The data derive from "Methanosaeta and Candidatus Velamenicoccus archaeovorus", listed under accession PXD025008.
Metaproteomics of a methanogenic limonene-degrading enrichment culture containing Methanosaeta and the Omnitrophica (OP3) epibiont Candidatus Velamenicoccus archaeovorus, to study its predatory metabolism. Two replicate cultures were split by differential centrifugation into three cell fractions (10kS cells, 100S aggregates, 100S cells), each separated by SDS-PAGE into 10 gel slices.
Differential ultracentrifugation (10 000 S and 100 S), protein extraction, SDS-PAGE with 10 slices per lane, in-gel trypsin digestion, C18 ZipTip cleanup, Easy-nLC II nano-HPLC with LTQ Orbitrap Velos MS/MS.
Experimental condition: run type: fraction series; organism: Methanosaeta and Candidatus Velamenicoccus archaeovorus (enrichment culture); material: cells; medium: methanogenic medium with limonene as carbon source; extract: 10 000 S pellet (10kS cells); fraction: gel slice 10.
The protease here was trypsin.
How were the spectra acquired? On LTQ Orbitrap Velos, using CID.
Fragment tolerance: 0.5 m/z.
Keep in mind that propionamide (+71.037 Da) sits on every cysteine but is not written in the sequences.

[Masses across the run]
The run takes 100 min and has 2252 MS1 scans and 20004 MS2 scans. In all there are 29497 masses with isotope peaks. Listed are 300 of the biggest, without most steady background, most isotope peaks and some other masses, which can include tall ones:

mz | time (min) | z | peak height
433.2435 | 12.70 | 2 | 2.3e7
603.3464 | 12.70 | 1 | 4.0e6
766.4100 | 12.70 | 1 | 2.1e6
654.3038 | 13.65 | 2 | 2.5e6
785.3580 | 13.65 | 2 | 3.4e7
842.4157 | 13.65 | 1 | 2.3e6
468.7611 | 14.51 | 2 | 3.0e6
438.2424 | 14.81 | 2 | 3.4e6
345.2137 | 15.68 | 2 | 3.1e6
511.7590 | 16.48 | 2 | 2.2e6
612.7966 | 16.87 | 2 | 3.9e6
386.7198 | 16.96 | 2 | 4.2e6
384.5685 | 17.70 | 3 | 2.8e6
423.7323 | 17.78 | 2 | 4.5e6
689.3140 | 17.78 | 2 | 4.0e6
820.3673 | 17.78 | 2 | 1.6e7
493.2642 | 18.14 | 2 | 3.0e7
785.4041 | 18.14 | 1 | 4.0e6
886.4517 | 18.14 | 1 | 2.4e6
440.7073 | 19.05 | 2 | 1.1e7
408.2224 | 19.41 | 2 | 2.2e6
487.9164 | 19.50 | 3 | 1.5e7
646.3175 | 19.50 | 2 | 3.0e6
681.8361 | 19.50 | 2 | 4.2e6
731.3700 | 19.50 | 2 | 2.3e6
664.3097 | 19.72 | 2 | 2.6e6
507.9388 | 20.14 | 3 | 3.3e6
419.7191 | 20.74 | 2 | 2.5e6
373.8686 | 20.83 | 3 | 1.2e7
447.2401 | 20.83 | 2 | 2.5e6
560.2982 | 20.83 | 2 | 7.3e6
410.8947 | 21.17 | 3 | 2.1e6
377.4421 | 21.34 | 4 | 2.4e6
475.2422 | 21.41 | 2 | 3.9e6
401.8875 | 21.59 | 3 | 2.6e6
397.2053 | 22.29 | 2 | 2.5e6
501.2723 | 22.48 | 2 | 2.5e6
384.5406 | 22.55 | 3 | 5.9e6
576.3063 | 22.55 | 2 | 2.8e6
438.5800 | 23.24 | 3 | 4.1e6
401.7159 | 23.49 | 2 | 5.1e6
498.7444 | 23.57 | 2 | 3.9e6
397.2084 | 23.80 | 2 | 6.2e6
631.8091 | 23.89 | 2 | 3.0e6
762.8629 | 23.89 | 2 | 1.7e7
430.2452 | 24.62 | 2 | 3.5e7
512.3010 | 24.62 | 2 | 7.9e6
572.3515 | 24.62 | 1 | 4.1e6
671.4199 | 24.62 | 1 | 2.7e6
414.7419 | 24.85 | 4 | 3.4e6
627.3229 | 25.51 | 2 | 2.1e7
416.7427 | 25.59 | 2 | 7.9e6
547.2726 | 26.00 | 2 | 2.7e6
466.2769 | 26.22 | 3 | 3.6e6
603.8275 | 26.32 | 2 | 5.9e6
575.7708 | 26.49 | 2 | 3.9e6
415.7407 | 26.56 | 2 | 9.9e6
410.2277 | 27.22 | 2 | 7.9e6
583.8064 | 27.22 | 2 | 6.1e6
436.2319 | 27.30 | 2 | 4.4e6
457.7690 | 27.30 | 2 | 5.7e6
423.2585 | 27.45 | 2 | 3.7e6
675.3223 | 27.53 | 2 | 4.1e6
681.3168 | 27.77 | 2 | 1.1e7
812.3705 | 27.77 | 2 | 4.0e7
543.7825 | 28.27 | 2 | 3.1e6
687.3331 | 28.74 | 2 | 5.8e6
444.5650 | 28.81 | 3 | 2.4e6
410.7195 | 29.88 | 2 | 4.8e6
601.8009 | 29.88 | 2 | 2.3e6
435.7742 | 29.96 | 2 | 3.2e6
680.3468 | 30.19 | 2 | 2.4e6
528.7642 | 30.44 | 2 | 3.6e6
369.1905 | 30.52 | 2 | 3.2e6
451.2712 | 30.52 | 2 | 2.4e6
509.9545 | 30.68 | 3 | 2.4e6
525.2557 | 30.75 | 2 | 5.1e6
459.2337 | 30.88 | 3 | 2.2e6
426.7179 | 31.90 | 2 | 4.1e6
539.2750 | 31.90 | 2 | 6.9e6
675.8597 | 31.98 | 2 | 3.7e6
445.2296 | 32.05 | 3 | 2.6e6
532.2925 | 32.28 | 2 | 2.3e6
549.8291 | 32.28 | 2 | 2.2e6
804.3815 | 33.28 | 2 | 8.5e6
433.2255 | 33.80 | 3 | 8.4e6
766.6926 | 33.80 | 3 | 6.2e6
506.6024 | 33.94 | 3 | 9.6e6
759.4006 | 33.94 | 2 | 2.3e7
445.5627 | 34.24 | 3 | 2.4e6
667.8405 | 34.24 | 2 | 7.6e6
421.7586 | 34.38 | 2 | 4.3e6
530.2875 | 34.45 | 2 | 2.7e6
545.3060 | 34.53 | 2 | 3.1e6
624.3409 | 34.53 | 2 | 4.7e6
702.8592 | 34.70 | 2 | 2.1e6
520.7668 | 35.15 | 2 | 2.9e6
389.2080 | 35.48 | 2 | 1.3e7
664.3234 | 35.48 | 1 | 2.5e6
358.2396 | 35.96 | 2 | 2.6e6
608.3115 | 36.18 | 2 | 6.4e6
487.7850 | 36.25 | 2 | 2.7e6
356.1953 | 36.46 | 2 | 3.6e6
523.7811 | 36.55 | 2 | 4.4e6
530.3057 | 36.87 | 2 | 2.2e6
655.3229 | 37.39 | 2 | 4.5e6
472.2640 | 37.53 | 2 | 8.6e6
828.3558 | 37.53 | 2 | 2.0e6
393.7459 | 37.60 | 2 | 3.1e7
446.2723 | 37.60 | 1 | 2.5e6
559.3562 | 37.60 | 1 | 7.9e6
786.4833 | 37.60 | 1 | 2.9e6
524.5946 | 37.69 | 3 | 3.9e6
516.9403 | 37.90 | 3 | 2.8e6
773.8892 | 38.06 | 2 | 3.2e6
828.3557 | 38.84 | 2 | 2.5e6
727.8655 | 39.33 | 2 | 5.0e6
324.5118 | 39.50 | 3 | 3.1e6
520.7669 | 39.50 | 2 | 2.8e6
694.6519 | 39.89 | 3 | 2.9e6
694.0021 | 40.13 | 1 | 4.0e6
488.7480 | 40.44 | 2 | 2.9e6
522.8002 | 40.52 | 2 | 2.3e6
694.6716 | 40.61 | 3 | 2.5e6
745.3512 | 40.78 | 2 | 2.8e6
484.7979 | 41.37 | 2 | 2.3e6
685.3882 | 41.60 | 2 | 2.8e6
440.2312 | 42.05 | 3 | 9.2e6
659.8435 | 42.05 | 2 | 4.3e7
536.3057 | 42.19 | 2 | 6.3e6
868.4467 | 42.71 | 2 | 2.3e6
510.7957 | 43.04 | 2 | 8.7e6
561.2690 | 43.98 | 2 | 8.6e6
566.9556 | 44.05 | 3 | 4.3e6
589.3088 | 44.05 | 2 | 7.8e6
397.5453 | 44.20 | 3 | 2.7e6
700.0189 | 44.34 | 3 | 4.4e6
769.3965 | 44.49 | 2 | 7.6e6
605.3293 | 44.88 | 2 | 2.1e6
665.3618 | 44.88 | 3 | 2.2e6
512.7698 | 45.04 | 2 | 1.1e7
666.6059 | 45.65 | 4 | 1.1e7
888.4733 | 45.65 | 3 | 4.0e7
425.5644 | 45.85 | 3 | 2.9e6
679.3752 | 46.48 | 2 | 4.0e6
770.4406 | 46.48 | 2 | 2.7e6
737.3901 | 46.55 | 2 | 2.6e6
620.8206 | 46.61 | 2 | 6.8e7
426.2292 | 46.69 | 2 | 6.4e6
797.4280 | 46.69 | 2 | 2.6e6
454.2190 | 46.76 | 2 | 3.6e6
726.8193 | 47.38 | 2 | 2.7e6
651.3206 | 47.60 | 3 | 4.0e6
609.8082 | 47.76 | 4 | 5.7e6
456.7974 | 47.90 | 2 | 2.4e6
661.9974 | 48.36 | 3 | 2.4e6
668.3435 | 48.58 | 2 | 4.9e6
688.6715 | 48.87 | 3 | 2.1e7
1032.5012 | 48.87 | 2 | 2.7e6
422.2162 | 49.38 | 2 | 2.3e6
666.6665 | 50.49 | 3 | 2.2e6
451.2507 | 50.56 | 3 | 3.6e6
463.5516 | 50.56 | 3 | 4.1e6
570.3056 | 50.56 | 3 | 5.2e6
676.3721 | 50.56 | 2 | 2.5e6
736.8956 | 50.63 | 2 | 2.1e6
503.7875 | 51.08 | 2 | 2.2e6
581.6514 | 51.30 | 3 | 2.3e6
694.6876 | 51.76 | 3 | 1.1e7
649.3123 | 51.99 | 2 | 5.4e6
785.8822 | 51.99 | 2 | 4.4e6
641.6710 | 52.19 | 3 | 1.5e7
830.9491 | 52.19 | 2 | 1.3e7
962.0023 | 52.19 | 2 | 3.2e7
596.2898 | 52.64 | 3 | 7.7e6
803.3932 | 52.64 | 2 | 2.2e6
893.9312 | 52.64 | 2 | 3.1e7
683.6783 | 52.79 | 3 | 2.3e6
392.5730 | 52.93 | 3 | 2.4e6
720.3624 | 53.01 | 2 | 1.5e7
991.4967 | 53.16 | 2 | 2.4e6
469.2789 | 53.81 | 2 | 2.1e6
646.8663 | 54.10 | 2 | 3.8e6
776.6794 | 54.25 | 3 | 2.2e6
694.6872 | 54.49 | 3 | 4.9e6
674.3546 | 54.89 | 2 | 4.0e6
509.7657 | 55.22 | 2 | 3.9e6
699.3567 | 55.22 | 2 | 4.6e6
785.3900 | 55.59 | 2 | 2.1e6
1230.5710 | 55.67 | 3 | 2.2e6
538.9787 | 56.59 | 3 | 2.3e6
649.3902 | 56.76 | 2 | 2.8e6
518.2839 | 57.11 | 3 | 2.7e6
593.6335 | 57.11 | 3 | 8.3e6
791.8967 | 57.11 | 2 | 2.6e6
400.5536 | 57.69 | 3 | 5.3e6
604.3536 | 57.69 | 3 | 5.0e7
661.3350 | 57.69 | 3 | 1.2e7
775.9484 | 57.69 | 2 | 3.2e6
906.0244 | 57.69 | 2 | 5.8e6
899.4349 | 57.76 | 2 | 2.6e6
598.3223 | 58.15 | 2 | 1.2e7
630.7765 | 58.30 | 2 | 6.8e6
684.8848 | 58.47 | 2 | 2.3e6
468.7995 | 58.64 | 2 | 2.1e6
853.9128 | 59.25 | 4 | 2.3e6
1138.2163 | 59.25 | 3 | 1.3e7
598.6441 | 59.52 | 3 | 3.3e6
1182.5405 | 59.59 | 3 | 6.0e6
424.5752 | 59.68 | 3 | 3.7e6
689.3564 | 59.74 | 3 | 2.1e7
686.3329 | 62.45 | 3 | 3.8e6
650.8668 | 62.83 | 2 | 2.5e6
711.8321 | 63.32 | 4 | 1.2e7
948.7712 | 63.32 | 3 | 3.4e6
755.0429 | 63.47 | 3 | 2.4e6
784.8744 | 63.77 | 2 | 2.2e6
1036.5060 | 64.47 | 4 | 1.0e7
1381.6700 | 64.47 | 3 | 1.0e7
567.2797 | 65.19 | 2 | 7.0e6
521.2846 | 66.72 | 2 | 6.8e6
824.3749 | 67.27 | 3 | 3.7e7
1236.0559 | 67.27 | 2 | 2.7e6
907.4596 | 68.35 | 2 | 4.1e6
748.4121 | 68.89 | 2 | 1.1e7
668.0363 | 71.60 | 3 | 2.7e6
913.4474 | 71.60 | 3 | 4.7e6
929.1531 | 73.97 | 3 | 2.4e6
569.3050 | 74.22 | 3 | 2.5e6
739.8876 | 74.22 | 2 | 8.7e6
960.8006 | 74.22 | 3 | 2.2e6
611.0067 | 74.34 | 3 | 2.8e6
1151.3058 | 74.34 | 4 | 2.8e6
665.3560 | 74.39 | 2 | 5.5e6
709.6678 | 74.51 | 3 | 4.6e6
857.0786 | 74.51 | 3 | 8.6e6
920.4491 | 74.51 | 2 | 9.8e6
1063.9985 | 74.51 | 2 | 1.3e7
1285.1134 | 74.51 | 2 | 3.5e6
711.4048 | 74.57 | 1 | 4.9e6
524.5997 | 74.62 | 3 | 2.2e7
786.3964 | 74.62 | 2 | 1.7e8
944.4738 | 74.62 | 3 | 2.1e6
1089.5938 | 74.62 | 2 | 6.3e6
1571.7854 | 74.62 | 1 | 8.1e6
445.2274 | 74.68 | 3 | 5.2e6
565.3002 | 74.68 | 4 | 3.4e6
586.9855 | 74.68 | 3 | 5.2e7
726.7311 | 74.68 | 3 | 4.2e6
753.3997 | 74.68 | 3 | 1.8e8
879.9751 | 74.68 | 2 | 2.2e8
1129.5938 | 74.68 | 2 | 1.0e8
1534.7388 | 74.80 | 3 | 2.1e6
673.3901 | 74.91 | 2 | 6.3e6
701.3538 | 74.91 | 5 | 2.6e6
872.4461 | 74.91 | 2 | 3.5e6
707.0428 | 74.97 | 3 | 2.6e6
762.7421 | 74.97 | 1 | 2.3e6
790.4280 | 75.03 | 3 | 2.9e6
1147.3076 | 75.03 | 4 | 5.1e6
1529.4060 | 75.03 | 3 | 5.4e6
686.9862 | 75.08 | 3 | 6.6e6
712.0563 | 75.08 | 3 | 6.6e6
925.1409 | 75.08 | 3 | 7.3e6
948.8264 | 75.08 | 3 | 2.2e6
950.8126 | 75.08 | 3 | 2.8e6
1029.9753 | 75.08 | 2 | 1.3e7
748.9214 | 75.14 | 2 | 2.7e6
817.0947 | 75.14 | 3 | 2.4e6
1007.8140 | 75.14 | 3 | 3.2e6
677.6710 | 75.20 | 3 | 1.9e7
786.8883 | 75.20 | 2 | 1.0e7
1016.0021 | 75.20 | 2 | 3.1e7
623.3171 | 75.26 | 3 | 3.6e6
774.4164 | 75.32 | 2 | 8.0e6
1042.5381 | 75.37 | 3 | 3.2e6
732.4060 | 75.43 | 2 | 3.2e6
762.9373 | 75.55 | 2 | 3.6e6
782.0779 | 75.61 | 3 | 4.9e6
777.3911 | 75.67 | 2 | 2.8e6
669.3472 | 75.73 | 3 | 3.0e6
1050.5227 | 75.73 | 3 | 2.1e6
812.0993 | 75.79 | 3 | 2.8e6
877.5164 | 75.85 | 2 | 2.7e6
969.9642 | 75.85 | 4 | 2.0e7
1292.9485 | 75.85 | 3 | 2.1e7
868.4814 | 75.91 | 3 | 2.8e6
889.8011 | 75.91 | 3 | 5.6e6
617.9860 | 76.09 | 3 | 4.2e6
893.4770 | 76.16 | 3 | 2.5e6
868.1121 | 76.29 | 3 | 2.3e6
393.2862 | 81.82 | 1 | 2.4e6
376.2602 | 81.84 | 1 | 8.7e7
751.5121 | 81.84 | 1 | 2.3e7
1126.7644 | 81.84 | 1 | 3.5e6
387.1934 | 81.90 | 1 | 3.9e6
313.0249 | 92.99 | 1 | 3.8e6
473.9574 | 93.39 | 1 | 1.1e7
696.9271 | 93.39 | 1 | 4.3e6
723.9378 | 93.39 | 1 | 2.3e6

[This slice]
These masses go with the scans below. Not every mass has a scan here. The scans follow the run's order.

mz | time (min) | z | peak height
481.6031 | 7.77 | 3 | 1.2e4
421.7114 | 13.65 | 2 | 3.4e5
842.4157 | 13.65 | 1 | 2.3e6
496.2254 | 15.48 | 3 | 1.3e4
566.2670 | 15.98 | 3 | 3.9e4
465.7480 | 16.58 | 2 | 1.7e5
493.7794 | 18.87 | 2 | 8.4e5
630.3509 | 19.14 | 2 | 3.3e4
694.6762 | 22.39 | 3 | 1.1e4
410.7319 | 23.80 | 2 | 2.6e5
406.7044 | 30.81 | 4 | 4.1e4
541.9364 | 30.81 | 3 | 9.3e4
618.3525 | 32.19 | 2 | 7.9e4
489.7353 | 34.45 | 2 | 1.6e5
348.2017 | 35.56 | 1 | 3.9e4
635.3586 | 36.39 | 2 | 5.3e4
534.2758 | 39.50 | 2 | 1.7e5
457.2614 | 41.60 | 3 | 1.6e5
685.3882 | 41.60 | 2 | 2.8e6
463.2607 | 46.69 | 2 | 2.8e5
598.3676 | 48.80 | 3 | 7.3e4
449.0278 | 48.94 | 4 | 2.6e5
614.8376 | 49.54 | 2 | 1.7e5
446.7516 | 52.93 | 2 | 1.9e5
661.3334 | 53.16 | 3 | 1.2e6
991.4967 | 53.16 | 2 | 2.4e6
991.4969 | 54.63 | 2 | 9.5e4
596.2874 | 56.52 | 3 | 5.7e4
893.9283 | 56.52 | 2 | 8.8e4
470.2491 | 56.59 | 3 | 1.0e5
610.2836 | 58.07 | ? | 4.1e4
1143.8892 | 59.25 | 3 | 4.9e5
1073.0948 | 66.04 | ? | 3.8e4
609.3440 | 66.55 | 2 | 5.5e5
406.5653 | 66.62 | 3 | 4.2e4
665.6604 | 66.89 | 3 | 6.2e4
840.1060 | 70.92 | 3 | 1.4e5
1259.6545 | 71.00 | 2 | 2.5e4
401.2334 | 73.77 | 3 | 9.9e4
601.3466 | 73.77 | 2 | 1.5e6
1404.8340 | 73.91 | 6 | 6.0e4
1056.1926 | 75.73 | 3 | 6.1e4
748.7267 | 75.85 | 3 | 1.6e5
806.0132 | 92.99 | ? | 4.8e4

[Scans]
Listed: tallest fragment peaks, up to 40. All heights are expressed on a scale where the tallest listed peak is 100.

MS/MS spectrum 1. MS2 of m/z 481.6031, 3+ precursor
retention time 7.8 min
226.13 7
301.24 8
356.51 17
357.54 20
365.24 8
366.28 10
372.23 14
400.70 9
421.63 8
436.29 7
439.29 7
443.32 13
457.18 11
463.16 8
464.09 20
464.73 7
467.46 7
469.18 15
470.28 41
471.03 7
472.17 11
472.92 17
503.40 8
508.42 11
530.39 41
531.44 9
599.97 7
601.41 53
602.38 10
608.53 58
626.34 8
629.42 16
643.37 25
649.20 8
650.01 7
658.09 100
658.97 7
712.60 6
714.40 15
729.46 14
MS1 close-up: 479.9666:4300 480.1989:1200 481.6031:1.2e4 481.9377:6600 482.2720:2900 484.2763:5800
Suggested sequence: KVAESQAQASAPKK, probability 0.99
What each peak is:
y3 372.23
y4 443.32
y5 530.39
y6 601.41
y6^2 301.24
y7 729.46
y7^2 365.24
y8^2 400.70
y9^2 464.73
y10^2 508.42
y12^2 608.53
y13^2 658.09
b6 643.37
b7 714.40
b8^2 421.63
b9^2 457.18
b6-NH3 626.34
y5 isotope 531.44
y6 isotope 602.38

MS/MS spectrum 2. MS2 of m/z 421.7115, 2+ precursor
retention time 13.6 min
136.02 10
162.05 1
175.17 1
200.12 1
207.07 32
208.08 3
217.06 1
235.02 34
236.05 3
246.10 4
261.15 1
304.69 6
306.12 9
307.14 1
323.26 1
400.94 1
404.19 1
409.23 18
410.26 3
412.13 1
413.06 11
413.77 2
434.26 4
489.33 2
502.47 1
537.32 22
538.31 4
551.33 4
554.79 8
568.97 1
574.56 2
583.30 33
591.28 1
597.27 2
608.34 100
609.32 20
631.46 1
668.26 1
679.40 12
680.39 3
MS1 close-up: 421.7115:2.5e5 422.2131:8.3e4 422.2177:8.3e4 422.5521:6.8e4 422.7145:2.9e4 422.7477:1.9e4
Suggested sequence: YAAQYAR, probability 0.99
What each peak is:
y1 175.17
y2 246.10
y3 409.23
y4 537.32
y5 608.34
y5^2 304.69
y6 679.40
b2 235.02
b3 306.12
b4 434.26
b5 597.27
a2 207.07
y3 isotope 410.26
y4 isotope 538.31
y5 isotope 609.32
y6 isotope 680.39

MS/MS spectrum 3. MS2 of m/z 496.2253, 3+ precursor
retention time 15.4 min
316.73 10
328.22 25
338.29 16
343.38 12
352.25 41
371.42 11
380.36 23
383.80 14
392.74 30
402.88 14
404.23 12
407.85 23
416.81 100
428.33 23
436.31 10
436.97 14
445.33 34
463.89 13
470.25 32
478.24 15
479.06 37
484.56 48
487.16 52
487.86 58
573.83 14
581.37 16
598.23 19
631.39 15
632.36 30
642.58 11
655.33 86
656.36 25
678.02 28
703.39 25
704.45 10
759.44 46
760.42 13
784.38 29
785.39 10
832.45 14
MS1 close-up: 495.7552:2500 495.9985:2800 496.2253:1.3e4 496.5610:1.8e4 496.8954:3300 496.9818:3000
Suggested sequence: QRFEAAEGQEHAN, probability 0.99
What each peak is:
y4 470.25
y5 598.23
y6 655.33
y6^2 328.22
y7 784.38
y7^2 392.74
y8^2 428.33
y9^2 463.89
b5 632.36
b5^2 316.73
b6 703.39
b6^2 352.25
b7 832.45
b7^2 416.81
b8^2 445.33
b10^2 573.83
b11^2 642.58
b12^2 678.02
b6-H2O^2 343.38
b7-H2O^2 407.85
b8-H2O^2 436.31
a3 404.23
y6 isotope 656.36
b6 isotope 704.45
y7 isotope 785.39

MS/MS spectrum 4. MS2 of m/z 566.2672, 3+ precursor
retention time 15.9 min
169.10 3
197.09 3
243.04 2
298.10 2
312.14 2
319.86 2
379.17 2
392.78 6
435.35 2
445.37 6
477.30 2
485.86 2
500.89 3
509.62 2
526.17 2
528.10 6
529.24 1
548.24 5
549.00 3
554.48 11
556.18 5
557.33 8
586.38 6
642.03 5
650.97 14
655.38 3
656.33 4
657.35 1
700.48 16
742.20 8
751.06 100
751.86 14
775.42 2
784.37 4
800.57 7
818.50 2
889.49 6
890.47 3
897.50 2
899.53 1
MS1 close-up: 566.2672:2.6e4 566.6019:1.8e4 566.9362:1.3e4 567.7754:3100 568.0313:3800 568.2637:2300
Suggested sequence: PVTVESNADGAQSEHR, probability 0.99
What each peak is:
y5 656.33
y7 784.37
y7^2 392.78
y11^2 586.38
y12^2 650.97
y13^2 700.48
y14^2 751.06
y15^2 800.57
b2 197.09
a2 169.10
y14-H2O^2 or y14-NH3^2 742.20
y5 isotope 657.35

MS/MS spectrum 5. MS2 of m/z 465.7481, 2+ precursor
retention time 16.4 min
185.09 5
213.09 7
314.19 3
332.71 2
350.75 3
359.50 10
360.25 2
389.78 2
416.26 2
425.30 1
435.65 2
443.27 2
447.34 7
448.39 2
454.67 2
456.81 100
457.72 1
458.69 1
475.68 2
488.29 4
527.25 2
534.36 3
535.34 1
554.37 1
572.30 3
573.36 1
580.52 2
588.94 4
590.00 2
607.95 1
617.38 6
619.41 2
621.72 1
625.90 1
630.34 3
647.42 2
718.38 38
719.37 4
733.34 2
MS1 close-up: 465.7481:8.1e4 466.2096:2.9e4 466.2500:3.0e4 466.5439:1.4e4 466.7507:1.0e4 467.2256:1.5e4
Suggested sequence: VLTEEPSR, probability 0.99
What each peak is:
y4 488.29
y5 617.38
y6 718.38
y6^2 359.50
b2 213.09
b3 314.19
b5 572.30
a2 185.09
prec-H2O^2 456.81
b5 isotope 573.36
y6 isotope 719.37

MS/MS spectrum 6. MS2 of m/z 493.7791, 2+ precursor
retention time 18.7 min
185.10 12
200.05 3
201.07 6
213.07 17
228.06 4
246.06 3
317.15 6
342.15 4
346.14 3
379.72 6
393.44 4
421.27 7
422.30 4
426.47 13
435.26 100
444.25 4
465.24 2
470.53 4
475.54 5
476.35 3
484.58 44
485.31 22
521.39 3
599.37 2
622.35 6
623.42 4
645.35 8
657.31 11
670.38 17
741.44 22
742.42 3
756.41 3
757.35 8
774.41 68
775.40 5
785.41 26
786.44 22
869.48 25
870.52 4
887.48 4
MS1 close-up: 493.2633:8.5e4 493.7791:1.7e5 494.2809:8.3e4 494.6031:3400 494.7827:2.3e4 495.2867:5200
Suggested sequence: VIEKEAAQV, probability 0.99
What each peak is:
y2 246.06
y3 317.15
y6 645.35
y7 774.41
y8 887.48
y8^2 444.25
b2 213.07
b3 342.15
b5 599.37
b6 670.38
b7 741.44
b8 869.48
y2-H2O 228.06
y7-H2O 756.41
y7-NH3 757.35
a2 185.10
b8^2 or y8-H2O^2 435.26
prec-H2O^2 484.58
b7 isotope 742.42
y7 isotope 775.40

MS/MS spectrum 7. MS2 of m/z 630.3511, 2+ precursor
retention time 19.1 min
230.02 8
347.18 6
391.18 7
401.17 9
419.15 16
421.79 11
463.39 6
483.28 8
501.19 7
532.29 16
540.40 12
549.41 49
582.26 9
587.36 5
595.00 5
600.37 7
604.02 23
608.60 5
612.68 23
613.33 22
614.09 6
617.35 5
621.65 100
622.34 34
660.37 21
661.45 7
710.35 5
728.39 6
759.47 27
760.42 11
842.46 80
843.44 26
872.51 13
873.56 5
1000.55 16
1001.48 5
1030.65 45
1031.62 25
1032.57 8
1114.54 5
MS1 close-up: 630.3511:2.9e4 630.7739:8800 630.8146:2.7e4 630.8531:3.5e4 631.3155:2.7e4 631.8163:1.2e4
Suggested sequence: TQGTLVQGQTVK, probability 0.99
What each peak is:
y3 347.18
y5 532.29
y6 660.37
y7 759.47
y8 872.51
y10 1030.65
b2 230.02
b5 501.19
b6 600.37
b7 728.39
b5-H2O 483.28
b6-H2O 582.26
b7-H2O 710.35
prec-H2O^2 621.65
y6 isotope 661.45
y7 isotope 760.42
y8 isotope 873.56
y10 isotope 1031.62

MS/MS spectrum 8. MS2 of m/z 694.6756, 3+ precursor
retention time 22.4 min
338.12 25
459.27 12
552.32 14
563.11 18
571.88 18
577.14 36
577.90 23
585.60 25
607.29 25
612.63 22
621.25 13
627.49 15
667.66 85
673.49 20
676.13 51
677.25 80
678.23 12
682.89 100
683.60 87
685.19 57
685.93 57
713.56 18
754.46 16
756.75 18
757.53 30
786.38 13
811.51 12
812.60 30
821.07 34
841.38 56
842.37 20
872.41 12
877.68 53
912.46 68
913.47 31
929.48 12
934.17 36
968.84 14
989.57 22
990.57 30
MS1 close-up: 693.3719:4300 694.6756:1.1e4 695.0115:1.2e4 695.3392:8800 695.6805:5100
Suggested sequence: QSIIQSGDKNVASM(+15.99)SGSASAK, probability 0.99
What each peak is:
y7 607.29
y8 754.46
y9 841.38
y10 912.46
y12^2 563.11
y13^2 627.49
y14^2 685.19
y15^2 713.56
y16^2 756.75
y17^2 821.07
y18^2 877.68
y19^2 934.17
b12^2 621.25
b5-H2O 552.32
a9 929.48
y18^3 or b11^2 585.60
y9 isotope 842.37
y10 isotope 913.47

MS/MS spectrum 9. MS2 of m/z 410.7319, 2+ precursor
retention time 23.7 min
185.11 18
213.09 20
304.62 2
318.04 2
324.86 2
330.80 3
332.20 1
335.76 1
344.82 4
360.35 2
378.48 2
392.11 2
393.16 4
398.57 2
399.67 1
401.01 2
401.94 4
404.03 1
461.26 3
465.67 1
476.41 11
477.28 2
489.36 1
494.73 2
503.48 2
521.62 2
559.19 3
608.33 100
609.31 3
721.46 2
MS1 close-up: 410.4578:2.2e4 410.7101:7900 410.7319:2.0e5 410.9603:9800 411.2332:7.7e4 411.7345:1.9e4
Suggested sequence: VIFEANK, probability 0.98
What each peak is:
y5 608.33
y6 721.46
b2 213.09
a2 185.11
prec-H2O^2 401.94
y5 isotope 609.31

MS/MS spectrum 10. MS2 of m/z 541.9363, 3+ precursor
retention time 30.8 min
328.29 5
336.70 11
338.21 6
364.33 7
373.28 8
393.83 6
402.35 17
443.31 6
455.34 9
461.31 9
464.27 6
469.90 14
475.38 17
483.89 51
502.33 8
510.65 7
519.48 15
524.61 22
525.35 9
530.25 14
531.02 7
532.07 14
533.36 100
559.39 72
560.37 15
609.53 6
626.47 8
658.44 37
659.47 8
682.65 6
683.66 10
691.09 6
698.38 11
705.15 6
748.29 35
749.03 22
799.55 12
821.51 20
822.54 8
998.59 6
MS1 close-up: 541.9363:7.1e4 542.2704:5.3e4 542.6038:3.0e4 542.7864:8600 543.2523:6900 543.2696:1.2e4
Suggested sequence: KDYHQMYVGEVVR, probability 0.99
What each peak is:
y3 373.28
y4 502.33
y5 559.39
y6 658.44
y7 821.51
y10^2 609.53
y11^2 691.09
y11^3 461.31
y12^2 748.29
b5^2 336.70
b7^2 483.89
b8^2 533.36
b10^2 626.47
b6^2 or y7-H2O^2 402.35
y5 isotope 560.37
y6 isotope 659.47
y7 isotope 822.54

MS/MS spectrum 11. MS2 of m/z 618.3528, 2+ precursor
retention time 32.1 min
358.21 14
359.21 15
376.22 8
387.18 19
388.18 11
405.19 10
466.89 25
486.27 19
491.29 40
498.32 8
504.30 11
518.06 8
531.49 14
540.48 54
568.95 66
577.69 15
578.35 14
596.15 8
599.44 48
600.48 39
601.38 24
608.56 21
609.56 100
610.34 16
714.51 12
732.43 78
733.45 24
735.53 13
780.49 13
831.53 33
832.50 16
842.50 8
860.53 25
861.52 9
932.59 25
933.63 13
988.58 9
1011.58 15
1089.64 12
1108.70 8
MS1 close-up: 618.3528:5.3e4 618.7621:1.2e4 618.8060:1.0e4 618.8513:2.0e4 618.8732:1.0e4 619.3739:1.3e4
Suggested sequence: VGFTVLKDQTK, probability 0.99
What each peak is:
y3 376.22
y4 491.29
y6 732.43
y7 831.53
y8 932.59
y8^2 466.89
y9^2 540.48
y10^2 568.95
b4 405.19
b5 504.30
b8 860.53
b9 988.58
b10 1089.64
y3-H2O 358.21
y3-NH3 359.21
y9-H2O^2 531.49
b4-H2O 387.18
b5-H2O 486.27
b6-H2O 599.44
b8-H2O 842.50
prec-H2O^2 609.56
y6 isotope 733.45
y7 isotope 832.50
b8 isotope 861.52
y8 isotope 933.63

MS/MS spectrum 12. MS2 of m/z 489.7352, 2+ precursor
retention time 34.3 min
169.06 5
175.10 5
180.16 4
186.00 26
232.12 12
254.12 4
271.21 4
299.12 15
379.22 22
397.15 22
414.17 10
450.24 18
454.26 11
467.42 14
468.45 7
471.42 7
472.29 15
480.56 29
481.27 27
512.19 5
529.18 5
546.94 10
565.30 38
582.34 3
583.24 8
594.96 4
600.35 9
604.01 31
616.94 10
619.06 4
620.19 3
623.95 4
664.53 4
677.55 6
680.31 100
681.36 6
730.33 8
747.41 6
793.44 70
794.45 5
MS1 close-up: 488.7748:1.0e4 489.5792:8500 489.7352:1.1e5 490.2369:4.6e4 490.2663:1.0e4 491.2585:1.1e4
Suggested sequence: ANIDDAFGR, probability 0.99
What each peak is:
y1 175.10
y2 232.12
y3 379.22
y4 450.24
y5 565.30
y6 680.31
y7 793.44
y8^2 454.26
b2 186.00
b3 299.12
b4 414.17
b5 529.18
b6 600.35
b7 747.41
b2-NH3 169.06
b5-NH3 512.19
b6-H2O 582.34
b6-NH3 583.24
b7-NH3 730.33
a3 271.21
b4-NH3 or y7^2 397.15
prec-H2O^2 480.56
y6 isotope 681.36
y7 isotope 794.45

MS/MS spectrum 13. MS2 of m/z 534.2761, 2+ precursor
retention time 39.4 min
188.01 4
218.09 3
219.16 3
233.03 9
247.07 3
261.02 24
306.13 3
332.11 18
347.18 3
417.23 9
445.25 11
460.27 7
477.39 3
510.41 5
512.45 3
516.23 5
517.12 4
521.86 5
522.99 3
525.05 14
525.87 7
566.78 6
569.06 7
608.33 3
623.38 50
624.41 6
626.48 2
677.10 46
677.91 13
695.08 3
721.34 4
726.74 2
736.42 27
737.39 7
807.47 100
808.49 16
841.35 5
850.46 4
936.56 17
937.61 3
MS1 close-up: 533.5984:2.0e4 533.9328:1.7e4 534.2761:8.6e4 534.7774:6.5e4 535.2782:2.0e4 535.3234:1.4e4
Suggested sequence: MEAIYLEAK, probability 0.99
What each peak is:
y2 218.09
y3 347.18
y4 460.27
y5 623.38
y6 736.42
y7 807.47
y8 936.56
b2 261.02
b3 332.11
b4 445.25
b5 608.33
b6 721.34
b7 850.46
a2 233.03
a4 417.23
prec-H2O^2 525.05
y5 isotope 624.41
y6 isotope 737.39
y7 isotope 808.49
y8 isotope 937.61

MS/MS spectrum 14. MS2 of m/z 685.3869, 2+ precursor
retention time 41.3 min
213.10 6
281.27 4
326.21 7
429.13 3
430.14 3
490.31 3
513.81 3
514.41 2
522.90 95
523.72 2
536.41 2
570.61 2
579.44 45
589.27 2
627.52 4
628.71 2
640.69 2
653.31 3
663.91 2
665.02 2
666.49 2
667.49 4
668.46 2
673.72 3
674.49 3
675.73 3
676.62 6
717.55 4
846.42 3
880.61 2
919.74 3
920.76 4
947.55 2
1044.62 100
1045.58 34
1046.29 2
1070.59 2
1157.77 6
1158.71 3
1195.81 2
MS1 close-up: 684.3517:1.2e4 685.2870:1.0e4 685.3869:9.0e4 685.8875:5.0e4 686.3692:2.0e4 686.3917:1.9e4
Suggested sequence: VLIPTEQVSEVR, probability 0.99
What each peak is:
y4 490.31
y5 589.27
y6 717.55
y7 846.42
y9 1044.62
y9^2 522.90
y10 1157.77
y10^2 579.44
b2 213.10
b3 326.21
b6 653.31
b8 880.61
b11 1195.81
y9-H2O^2 513.81
prec-H2O^2 676.62
y9 isotope 1045.58
y10 isotope 1158.71

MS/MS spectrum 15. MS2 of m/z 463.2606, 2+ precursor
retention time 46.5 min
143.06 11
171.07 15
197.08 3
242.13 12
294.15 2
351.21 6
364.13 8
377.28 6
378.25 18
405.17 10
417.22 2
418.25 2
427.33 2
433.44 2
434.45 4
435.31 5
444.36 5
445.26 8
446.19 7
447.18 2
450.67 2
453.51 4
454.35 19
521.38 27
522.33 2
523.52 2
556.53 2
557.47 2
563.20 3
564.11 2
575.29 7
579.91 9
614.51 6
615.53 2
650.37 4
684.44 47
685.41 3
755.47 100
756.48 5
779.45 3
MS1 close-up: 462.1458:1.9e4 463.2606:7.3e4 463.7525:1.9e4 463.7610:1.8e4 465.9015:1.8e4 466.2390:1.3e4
Suggested sequence: GLAYGLGFK, probability 0.99
What each peak is:
y2 294.15
y3 351.21
y5 521.38
y6 684.44
y7 755.47
y7^2 378.25
b2 171.07
b3 242.13
b4 405.17
b6 575.29
b8 779.45
b5-H2O 444.36
a2 143.06
a4 377.28
prec-H2O^2 454.35
y5 isotope 522.33
y6 isotope 685.41
y7 isotope 756.48

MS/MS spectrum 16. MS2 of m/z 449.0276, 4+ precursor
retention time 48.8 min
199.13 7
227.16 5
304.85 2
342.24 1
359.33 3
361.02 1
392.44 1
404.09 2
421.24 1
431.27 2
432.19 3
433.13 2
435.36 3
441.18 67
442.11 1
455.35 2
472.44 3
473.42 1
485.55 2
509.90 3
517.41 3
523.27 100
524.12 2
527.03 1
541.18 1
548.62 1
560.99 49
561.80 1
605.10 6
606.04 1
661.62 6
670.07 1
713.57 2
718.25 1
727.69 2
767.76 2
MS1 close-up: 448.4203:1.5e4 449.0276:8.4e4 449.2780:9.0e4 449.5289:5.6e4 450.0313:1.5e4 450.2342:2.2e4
Suggested sequence: IIIDEKRPDQIIVLK, probability 0.99
What each peak is:
y3 359.33
y4 472.44
y12^2 727.69
y13^3 523.27
y14^3 560.99
b2 227.16
b10^2 605.10
y11-H2O^3 or b11^3 441.18
y4 isotope 473.42

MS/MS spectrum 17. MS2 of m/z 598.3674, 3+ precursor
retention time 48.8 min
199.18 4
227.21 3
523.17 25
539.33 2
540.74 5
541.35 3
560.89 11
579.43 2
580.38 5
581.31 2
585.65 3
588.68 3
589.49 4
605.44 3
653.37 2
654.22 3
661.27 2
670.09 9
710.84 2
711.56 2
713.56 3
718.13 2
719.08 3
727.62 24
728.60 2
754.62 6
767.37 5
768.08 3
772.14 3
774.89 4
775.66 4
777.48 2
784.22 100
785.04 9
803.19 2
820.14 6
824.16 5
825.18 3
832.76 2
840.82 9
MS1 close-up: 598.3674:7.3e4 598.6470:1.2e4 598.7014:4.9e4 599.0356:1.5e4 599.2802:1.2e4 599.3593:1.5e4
Same neutral mass as scan 16, at another charge and at about the same time. Shared peaks include that scan's b2, y12^2, y13^3 and y14^3.
Suggested sequence: IIIDEKRPDQIIVLK, probability 0.99
What each peak is:
y6 713.56
y11^2 670.09
y12^2 727.62
y13^2 784.22
y13^3 523.17
y14^2 840.82
y14^3 560.89
b2 227.21
b12^2 718.13
b13^2 767.37
b14^2 824.16
a2 199.18

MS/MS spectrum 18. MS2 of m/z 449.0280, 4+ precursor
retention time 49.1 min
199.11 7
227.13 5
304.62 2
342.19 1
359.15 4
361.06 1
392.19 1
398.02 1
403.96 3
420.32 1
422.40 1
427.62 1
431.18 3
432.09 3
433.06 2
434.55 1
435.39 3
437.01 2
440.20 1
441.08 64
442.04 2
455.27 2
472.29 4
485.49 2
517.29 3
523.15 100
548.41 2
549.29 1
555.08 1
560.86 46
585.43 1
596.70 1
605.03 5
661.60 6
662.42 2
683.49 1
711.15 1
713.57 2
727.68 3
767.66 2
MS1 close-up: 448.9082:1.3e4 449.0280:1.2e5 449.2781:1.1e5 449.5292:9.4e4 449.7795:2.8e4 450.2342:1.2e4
The same precursor as scan 16 and at about the same time. Shared peaks include that scan's b2, b10^2, y3, y4, y12^2, y13^3 and y14^3.
Suggested sequence: IIIDEKRPDQIIVLK, probability 0.99
What each peak is:
y3 359.15
y4 472.29
y12^2 727.68
y13^3 523.15
y14^3 560.86
b2 227.13
b10^2 605.03
b13^2 767.66
a2 199.11
y11-H2O^3 or b11^3 441.08

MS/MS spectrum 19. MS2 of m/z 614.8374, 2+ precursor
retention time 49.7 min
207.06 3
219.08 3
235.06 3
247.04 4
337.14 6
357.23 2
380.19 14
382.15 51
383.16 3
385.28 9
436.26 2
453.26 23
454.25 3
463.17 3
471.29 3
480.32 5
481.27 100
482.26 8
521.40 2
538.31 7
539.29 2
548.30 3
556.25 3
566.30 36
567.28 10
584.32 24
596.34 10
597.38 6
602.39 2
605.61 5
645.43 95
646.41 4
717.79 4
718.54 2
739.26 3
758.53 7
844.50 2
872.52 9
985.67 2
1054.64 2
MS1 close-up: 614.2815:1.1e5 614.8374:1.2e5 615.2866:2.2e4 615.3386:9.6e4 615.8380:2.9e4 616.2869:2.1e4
Suggested sequence: ENINIPYPIR, probability 0.99
What each peak is:
y3 385.28
y4 548.30
y5 645.43
y6 758.53
y6^2 380.19
y7 872.52
y8 985.67
b3 357.23
b4 471.29
b5 584.32
b7 844.50
b9 1054.64
b4-H2O 453.26
b5-H2O 566.30
a5 556.25
y5 isotope 646.41

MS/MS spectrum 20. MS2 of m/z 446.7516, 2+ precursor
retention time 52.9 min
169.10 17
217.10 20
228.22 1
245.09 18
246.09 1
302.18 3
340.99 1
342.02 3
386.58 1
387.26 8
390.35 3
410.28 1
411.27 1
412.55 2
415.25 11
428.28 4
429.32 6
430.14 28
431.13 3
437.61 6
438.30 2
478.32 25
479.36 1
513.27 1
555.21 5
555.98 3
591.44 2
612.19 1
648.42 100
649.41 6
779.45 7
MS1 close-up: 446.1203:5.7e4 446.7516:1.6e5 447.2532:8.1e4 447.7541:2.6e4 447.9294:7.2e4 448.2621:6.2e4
Suggested sequence: LMGIPFSK, probability 0.98
What each peak is:
y4 478.32
y5 591.44
y6 648.42
y7 779.45
y7^2 390.35
b2 245.09
b3 302.18
b4 415.25
a4 387.26
a2 or y2-NH3 217.10
y4 isotope 479.36
y6 isotope 649.41

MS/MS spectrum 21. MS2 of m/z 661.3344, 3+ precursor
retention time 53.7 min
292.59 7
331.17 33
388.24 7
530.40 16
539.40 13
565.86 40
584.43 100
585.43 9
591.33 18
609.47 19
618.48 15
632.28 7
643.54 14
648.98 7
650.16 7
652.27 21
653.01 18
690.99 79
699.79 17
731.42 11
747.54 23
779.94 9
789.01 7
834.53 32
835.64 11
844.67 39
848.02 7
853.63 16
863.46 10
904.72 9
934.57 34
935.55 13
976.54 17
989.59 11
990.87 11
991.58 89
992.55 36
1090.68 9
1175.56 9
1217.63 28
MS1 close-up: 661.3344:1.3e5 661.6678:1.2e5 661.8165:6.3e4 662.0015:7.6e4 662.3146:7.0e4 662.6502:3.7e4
Suggested sequence: YLEGGDVEITASYPAGAIR, probability 0.90
What each peak is:
y6 584.43
y6^2 292.59
y7 747.54
y8 834.53
y16^2 789.01
y17^2 853.63
b8 863.46
b9 976.54
b10^2 539.40
b12^2 618.48
b13^2 699.79
b17^2 848.02
b18^2 904.72
y10-NH3 989.59
y16-H2O^2 779.94
y17-H2O^2 844.67
b3-H2O 388.24
b10-H2O^2 530.40
b11-H2O^2 565.86
b12-H2O 1217.63
b12-H2O^2 609.47
b13-H2O^2 690.99
y6 isotope 585.43
y8 isotope 835.64

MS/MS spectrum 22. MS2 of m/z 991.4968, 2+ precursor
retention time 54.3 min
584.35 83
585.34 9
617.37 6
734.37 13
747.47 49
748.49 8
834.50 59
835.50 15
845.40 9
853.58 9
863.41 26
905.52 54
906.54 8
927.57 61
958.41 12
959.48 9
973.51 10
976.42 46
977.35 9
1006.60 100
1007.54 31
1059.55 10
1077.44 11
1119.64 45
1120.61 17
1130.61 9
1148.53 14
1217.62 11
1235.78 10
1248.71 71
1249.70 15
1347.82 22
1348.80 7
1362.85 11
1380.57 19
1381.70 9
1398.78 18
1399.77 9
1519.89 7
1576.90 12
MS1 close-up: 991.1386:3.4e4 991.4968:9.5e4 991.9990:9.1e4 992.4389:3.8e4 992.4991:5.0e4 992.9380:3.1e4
Same neutral mass as scan 21, at another charge. The peaks in common include that scan's b8, b9, y6, y7, y8 and y17^2.
Suggested sequence: YLEGGDVEITASYPAGAIR, probability 0.99
What each peak is:
y6 584.35
y7 747.47
y8 834.50
y9 905.52
y10 1006.60
y11 1119.64
y12 1248.71
y13 1347.82
y15 1519.89
y16 1576.90
y17^2 853.58
b7 734.37
b8 863.41
b9 976.42
b10 1077.44
b11 1148.53
b13 1398.78
b6-H2O 617.37
b8-H2O 845.40
b9-H2O 958.41
b10-H2O 1059.55
b11-H2O 1130.61
b12-H2O 1217.62
y6 isotope 585.34
y7 isotope 748.49
y8 isotope 835.50
y9 isotope 906.54
b9-H2O isotope 959.48
b9 isotope 977.35
y10 isotope 1007.54
y11 isotope 1120.61
y12 isotope 1249.70
y13 isotope 1348.80
b13 isotope 1399.77

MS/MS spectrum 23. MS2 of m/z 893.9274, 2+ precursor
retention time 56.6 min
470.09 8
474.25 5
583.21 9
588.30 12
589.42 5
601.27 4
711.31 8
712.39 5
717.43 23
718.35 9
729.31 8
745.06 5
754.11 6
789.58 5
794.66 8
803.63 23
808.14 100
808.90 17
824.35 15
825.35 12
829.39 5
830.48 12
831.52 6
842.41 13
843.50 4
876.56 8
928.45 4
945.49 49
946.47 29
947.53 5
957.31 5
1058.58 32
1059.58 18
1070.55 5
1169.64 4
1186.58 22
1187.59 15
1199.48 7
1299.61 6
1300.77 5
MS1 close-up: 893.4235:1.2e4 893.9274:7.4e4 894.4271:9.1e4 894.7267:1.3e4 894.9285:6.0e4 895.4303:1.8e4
Suggested sequence: ENDELQIDLENGELR, probability 0.99
What each peak is:
y4 474.25
y5 588.30
y6 717.43
y7 830.48
y8 945.49
y9 1058.58
y10 1186.58
y11 1299.61
y14^2 829.39
b5 601.27
b6 729.31
b7 842.41
b8 957.31
b9 1070.55
b10 1199.48
y8-NH3 928.45
y10-NH3 1169.64
b4-H2O 470.09
b5-H2O 583.21
b6-H2O 711.31
b7-H2O 824.35
y5 isotope 589.42
y6 isotope 718.35
y7 isotope 831.52
b7 isotope 843.50
y8 isotope 946.47
y9 isotope 1059.58
y10 isotope 1187.59
y11 isotope 1300.77

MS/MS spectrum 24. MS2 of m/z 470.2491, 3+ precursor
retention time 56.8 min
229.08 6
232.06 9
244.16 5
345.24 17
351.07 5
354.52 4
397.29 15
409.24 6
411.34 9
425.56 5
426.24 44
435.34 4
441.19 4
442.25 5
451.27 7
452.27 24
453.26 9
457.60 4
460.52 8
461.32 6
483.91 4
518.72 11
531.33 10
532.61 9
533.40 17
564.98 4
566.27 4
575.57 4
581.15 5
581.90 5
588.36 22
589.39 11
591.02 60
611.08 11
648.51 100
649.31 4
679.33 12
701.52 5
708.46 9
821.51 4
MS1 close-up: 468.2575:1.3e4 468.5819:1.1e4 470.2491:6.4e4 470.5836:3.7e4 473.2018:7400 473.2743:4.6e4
Suggested sequence: IDDVHGALGWLGR, probability 0.99
What each peak is:
y2 232.06
y3 345.24
y4 531.33
y5 588.36
y6 701.52
y9^2 483.91
y10^2 533.40
y11^2 591.02
y12^2 648.51
b2 229.08
b7 708.46
b8 821.51
b8^2 411.34

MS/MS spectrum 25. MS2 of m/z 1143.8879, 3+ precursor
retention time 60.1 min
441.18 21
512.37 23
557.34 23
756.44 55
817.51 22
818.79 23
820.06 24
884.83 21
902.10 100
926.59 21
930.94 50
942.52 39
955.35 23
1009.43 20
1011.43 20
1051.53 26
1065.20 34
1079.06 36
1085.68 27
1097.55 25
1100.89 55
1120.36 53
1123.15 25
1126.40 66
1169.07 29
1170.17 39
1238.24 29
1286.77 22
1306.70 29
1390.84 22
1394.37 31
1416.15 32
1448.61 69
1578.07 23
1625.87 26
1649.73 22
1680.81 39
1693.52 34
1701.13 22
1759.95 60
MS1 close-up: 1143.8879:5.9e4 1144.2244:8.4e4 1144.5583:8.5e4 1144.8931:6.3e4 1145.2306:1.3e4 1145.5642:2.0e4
Suggested sequence: unknown

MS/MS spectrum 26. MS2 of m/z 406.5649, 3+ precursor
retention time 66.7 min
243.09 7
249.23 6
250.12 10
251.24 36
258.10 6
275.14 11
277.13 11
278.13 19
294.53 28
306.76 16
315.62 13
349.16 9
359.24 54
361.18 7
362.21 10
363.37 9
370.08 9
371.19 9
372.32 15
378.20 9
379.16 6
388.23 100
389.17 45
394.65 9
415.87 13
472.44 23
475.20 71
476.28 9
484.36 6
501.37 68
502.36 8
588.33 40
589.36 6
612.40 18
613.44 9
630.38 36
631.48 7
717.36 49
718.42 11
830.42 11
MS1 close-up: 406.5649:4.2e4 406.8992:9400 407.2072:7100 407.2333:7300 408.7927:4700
Suggested sequence: M(+15.99)DVILELLQK, probability 0.99
What each peak is:
y2 275.14
y3 388.23
y4 501.37
y4^2 251.24
y5 630.38
y5^2 315.62
y6^2 372.32
b3 362.21
b4 475.20
b5 588.33
b5^2 294.53
b6 717.36
b6^2 359.24
b7 830.42
b7^2 415.87
b8^2 472.44
y2-NH3 258.10
y4-NH3 484.36
y5-H2O 612.40
y5-H2O^2 306.76
b4 isotope 476.28
y4 isotope 502.36
b5 isotope 589.36
y5-H2O isotope 613.44
y5 isotope 631.48
b6 isotope 718.42

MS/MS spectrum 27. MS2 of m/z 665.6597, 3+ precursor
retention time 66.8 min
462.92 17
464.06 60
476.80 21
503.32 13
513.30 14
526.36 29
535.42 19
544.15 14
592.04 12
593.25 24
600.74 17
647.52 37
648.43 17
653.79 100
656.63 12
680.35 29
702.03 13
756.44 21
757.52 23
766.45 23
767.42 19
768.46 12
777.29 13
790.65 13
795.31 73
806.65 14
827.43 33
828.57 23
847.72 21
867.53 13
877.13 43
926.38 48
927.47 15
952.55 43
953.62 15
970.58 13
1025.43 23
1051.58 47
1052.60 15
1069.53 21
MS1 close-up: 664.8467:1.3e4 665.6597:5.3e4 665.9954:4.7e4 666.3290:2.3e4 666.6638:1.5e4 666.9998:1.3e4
Suggested sequence: ELDIRFPVVMDSEGTMR, probability 0.90
What each peak is:
y5 593.25
y6 680.35
y7 795.31
y8 926.38
y9 1025.43
y9^2 513.30
y15^2 877.13
b8 970.58
b9 1069.53
b9^2 535.42
b10^2 600.74
b12^2 702.03
b13^2 766.45
y7-H2O 777.29
b6-H2O 756.44
b8-H2O 952.55
b8-H2O^2 476.80
b9-H2O 1051.58
b9-H2O^2 526.36
b10-H2O^2 592.04
b13-H2O^2 757.52
y8^2 or y4 464.06
y8 isotope 927.47
b8-H2O isotope 953.62
b9-H2O isotope 1052.60

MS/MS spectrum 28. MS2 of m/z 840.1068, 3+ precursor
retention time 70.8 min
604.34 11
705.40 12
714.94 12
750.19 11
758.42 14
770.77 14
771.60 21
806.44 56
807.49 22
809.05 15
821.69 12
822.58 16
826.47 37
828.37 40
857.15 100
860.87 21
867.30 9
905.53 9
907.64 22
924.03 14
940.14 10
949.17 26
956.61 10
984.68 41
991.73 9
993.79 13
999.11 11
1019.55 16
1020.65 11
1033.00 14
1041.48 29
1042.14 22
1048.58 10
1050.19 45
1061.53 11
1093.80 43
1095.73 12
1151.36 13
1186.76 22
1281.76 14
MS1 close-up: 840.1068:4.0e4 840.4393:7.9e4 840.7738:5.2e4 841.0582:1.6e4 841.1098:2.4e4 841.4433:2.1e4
Suggested sequence: (-17.03)-QILVTTNDKVGEFANVTTALSDAK, probability 0.99
What each peak is:
y6 604.34
y7 705.40
y8 806.44
y9 905.53
y10 1019.55
b10 1095.73
b12 1281.76
b13^2 714.94
b16^2 857.15
b17^2 907.64
b19^2 993.79
b20^2 1050.19
b21^2 1093.80
b22^2 1151.36
b23^2 1186.76
b18-H2O^2 949.17
b19-H2O^2 984.68
y10 isotope 1020.65

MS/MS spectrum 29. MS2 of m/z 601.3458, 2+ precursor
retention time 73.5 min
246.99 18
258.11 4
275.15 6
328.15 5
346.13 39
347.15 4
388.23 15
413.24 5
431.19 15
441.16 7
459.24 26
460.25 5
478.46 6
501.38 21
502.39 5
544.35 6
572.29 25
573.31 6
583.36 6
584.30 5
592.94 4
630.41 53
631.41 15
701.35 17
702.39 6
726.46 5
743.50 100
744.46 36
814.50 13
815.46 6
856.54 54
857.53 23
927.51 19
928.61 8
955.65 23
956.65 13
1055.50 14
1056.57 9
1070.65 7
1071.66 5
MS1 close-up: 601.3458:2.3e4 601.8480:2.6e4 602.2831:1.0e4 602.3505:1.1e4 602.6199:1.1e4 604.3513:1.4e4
Relative to scan 26, this peptide measures about 16.00 Da lighter. Shared peaks include that scan's y2, y3, y4 and y5. Moved by the same mass: scan 26's b3 to 346.13, b4 to 459.24, b5 to 572.29, b6 to 701.35, b7 to 814.50.
Suggested sequence: MDVILELLQK, probability 0.99
What each peak is:
y2 275.15
y3 388.23
y4 501.38
y5 630.41
y6 743.50
y7 856.54
y8 955.65
y8^2 478.46
y9 1070.65
b2 246.99
b3 346.13
b4 459.24
b5 572.29
b6 701.35
b7 814.50
b8 927.51
b9 1055.50
y2-NH3 258.11
y6-NH3 726.46
b3-H2O 328.15
b4-H2O 441.16
a4 431.19
a5 544.35
b4 isotope 460.25
y4 isotope 502.39
b5 isotope 573.31
y5 isotope 631.41
b6 isotope 702.39
y6 isotope 744.46
b7 isotope 815.46
y7 isotope 857.53
b8 isotope 928.61
y8 isotope 956.65
b9 isotope 1056.57
y9 isotope 1071.66

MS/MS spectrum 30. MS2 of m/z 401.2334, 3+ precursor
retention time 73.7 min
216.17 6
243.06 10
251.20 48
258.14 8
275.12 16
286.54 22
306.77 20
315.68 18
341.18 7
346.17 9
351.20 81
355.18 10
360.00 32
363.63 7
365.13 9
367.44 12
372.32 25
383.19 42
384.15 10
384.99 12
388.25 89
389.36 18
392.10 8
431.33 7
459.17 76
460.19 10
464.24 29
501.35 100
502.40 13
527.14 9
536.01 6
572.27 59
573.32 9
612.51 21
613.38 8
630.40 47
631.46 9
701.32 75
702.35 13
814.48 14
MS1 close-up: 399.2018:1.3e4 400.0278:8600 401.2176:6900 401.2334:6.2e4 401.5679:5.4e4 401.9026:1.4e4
Same neutral mass as scan 29, at another charge and at about the same time. Shared peaks include scan 29's b4, b5, b6, b7, y2, y3, y4 and y5.
Suggested sequence: MDVILELLQK, probability 0.99
What each peak is:
y2 275.12
y3 388.25
y4 501.35
y4^2 251.20
y5 630.40
y5^2 315.68
y6^2 372.32
y9^2 536.01
b3 346.17
b4 459.17
b5 572.27
b5^2 286.54
b6 701.32
b6^2 351.20
b7 814.48
b8^2 464.24
y2-NH3 258.14
y5-H2O^2 306.77
a4 431.33
y3 isotope 389.36
b4 isotope 460.19
y4 isotope 502.40
b5 isotope 573.32
y5 isotope 631.46
b6 isotope 702.35

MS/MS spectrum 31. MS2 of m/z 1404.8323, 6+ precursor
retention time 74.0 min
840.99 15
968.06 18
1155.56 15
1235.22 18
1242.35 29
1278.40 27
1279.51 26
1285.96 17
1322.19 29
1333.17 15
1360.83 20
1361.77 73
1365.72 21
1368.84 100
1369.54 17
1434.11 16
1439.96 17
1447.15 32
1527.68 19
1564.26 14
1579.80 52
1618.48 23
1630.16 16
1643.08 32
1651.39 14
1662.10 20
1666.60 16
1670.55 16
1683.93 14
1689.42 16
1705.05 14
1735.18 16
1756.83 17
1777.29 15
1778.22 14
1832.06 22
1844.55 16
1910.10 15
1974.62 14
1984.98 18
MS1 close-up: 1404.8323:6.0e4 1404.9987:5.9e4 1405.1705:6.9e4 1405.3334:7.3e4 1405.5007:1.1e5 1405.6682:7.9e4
Suggested sequence: no peptide assigned

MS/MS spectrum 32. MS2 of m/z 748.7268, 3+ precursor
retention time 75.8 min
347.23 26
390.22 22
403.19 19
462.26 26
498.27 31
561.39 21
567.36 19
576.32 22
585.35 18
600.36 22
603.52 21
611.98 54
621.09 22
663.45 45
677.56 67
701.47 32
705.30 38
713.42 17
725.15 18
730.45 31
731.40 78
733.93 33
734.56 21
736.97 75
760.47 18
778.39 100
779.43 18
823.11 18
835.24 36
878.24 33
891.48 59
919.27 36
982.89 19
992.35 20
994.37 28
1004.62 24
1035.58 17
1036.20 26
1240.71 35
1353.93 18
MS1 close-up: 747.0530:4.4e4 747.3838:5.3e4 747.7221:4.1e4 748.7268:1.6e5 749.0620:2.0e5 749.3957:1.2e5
Suggested sequence: WATAGLTPDLTLLLDSWQSR, probability 0.90
What each peak is:
y3 390.22
y4 576.32
y5 663.45
y6 778.39
y7 891.48
y8 1004.62
y14^2 823.11
y18^2 994.37
b6 600.36
b7 701.47
b12 1240.71
b12^2 621.09
b13 1353.93
b13^2 677.56
b14^2 733.93
b16^2 835.24
b18^2 992.35
b19^2 1035.58
y6-H2O 760.47
b12-H2O^2 611.98
b14-H2O^2 725.15
b17-H2O^2 919.27
y6 isotope 779.43

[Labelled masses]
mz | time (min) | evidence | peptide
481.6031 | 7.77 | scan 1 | KVAESQAQASAPKK
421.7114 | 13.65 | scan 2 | YAAQYAR
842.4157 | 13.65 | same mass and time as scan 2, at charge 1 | YAAQYAR
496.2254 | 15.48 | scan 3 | QRFEAAEGQEHAN
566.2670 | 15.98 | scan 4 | PVTVESNADGAQSEHR
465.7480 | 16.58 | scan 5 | VLTEEPSR
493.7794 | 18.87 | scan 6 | VIEKEAAQV
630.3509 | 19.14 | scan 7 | TQGTLVQGQTVK
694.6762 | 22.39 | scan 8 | QSIIQSGDKNVASM(+15.99)SGSASAK
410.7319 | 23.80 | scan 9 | VIFEANK
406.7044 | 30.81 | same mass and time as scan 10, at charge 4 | KDYHQMYVGEVVR
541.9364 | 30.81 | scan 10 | KDYHQMYVGEVVR
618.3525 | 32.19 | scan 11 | VGFTVLKDQTK
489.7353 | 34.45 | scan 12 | ANIDDAFGR
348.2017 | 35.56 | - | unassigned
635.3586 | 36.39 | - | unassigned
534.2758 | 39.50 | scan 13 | MEAIYLEAK
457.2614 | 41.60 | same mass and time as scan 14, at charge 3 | VLIPTEQVSEVR
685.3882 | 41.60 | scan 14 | VLIPTEQVSEVR
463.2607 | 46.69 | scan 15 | GLAYGLGFK
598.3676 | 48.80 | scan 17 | IIIDEKRPDQIIVLK
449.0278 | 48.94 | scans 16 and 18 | IIIDEKRPDQIIVLK
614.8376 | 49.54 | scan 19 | ENINIPYPIR
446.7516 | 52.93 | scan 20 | LMGIPFSK
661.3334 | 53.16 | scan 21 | YLEGGDVEITASYPAGAIR
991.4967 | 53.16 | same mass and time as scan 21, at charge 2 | YLEGGDVEITASYPAGAIR
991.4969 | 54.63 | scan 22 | YLEGGDVEITASYPAGAIR
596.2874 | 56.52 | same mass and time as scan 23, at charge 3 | ENDELQIDLENGELR
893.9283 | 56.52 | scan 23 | ENDELQIDLENGELR
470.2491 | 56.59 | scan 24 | IDDVHGALGWLGR
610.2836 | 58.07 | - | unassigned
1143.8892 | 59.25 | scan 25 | unassigned
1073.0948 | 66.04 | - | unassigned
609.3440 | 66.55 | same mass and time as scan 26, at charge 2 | M(+15.99)DVILELLQK
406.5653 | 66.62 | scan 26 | M(+15.99)DVILELLQK
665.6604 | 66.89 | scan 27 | ELDIRFPVVMDSEGTMR
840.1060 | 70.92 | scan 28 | (-17.03)-QILVTTNDKVGEFANVTTALSDAK
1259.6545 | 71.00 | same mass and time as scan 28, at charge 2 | (-17.03)-QILVTTNDKVGEFANVTTALSDAK
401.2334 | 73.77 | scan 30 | MDVILELLQK
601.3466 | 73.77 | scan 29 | MDVILELLQK
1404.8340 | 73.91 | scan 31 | unassigned
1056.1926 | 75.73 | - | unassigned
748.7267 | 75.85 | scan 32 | WATAGLTPDLTLLLDSWQSR
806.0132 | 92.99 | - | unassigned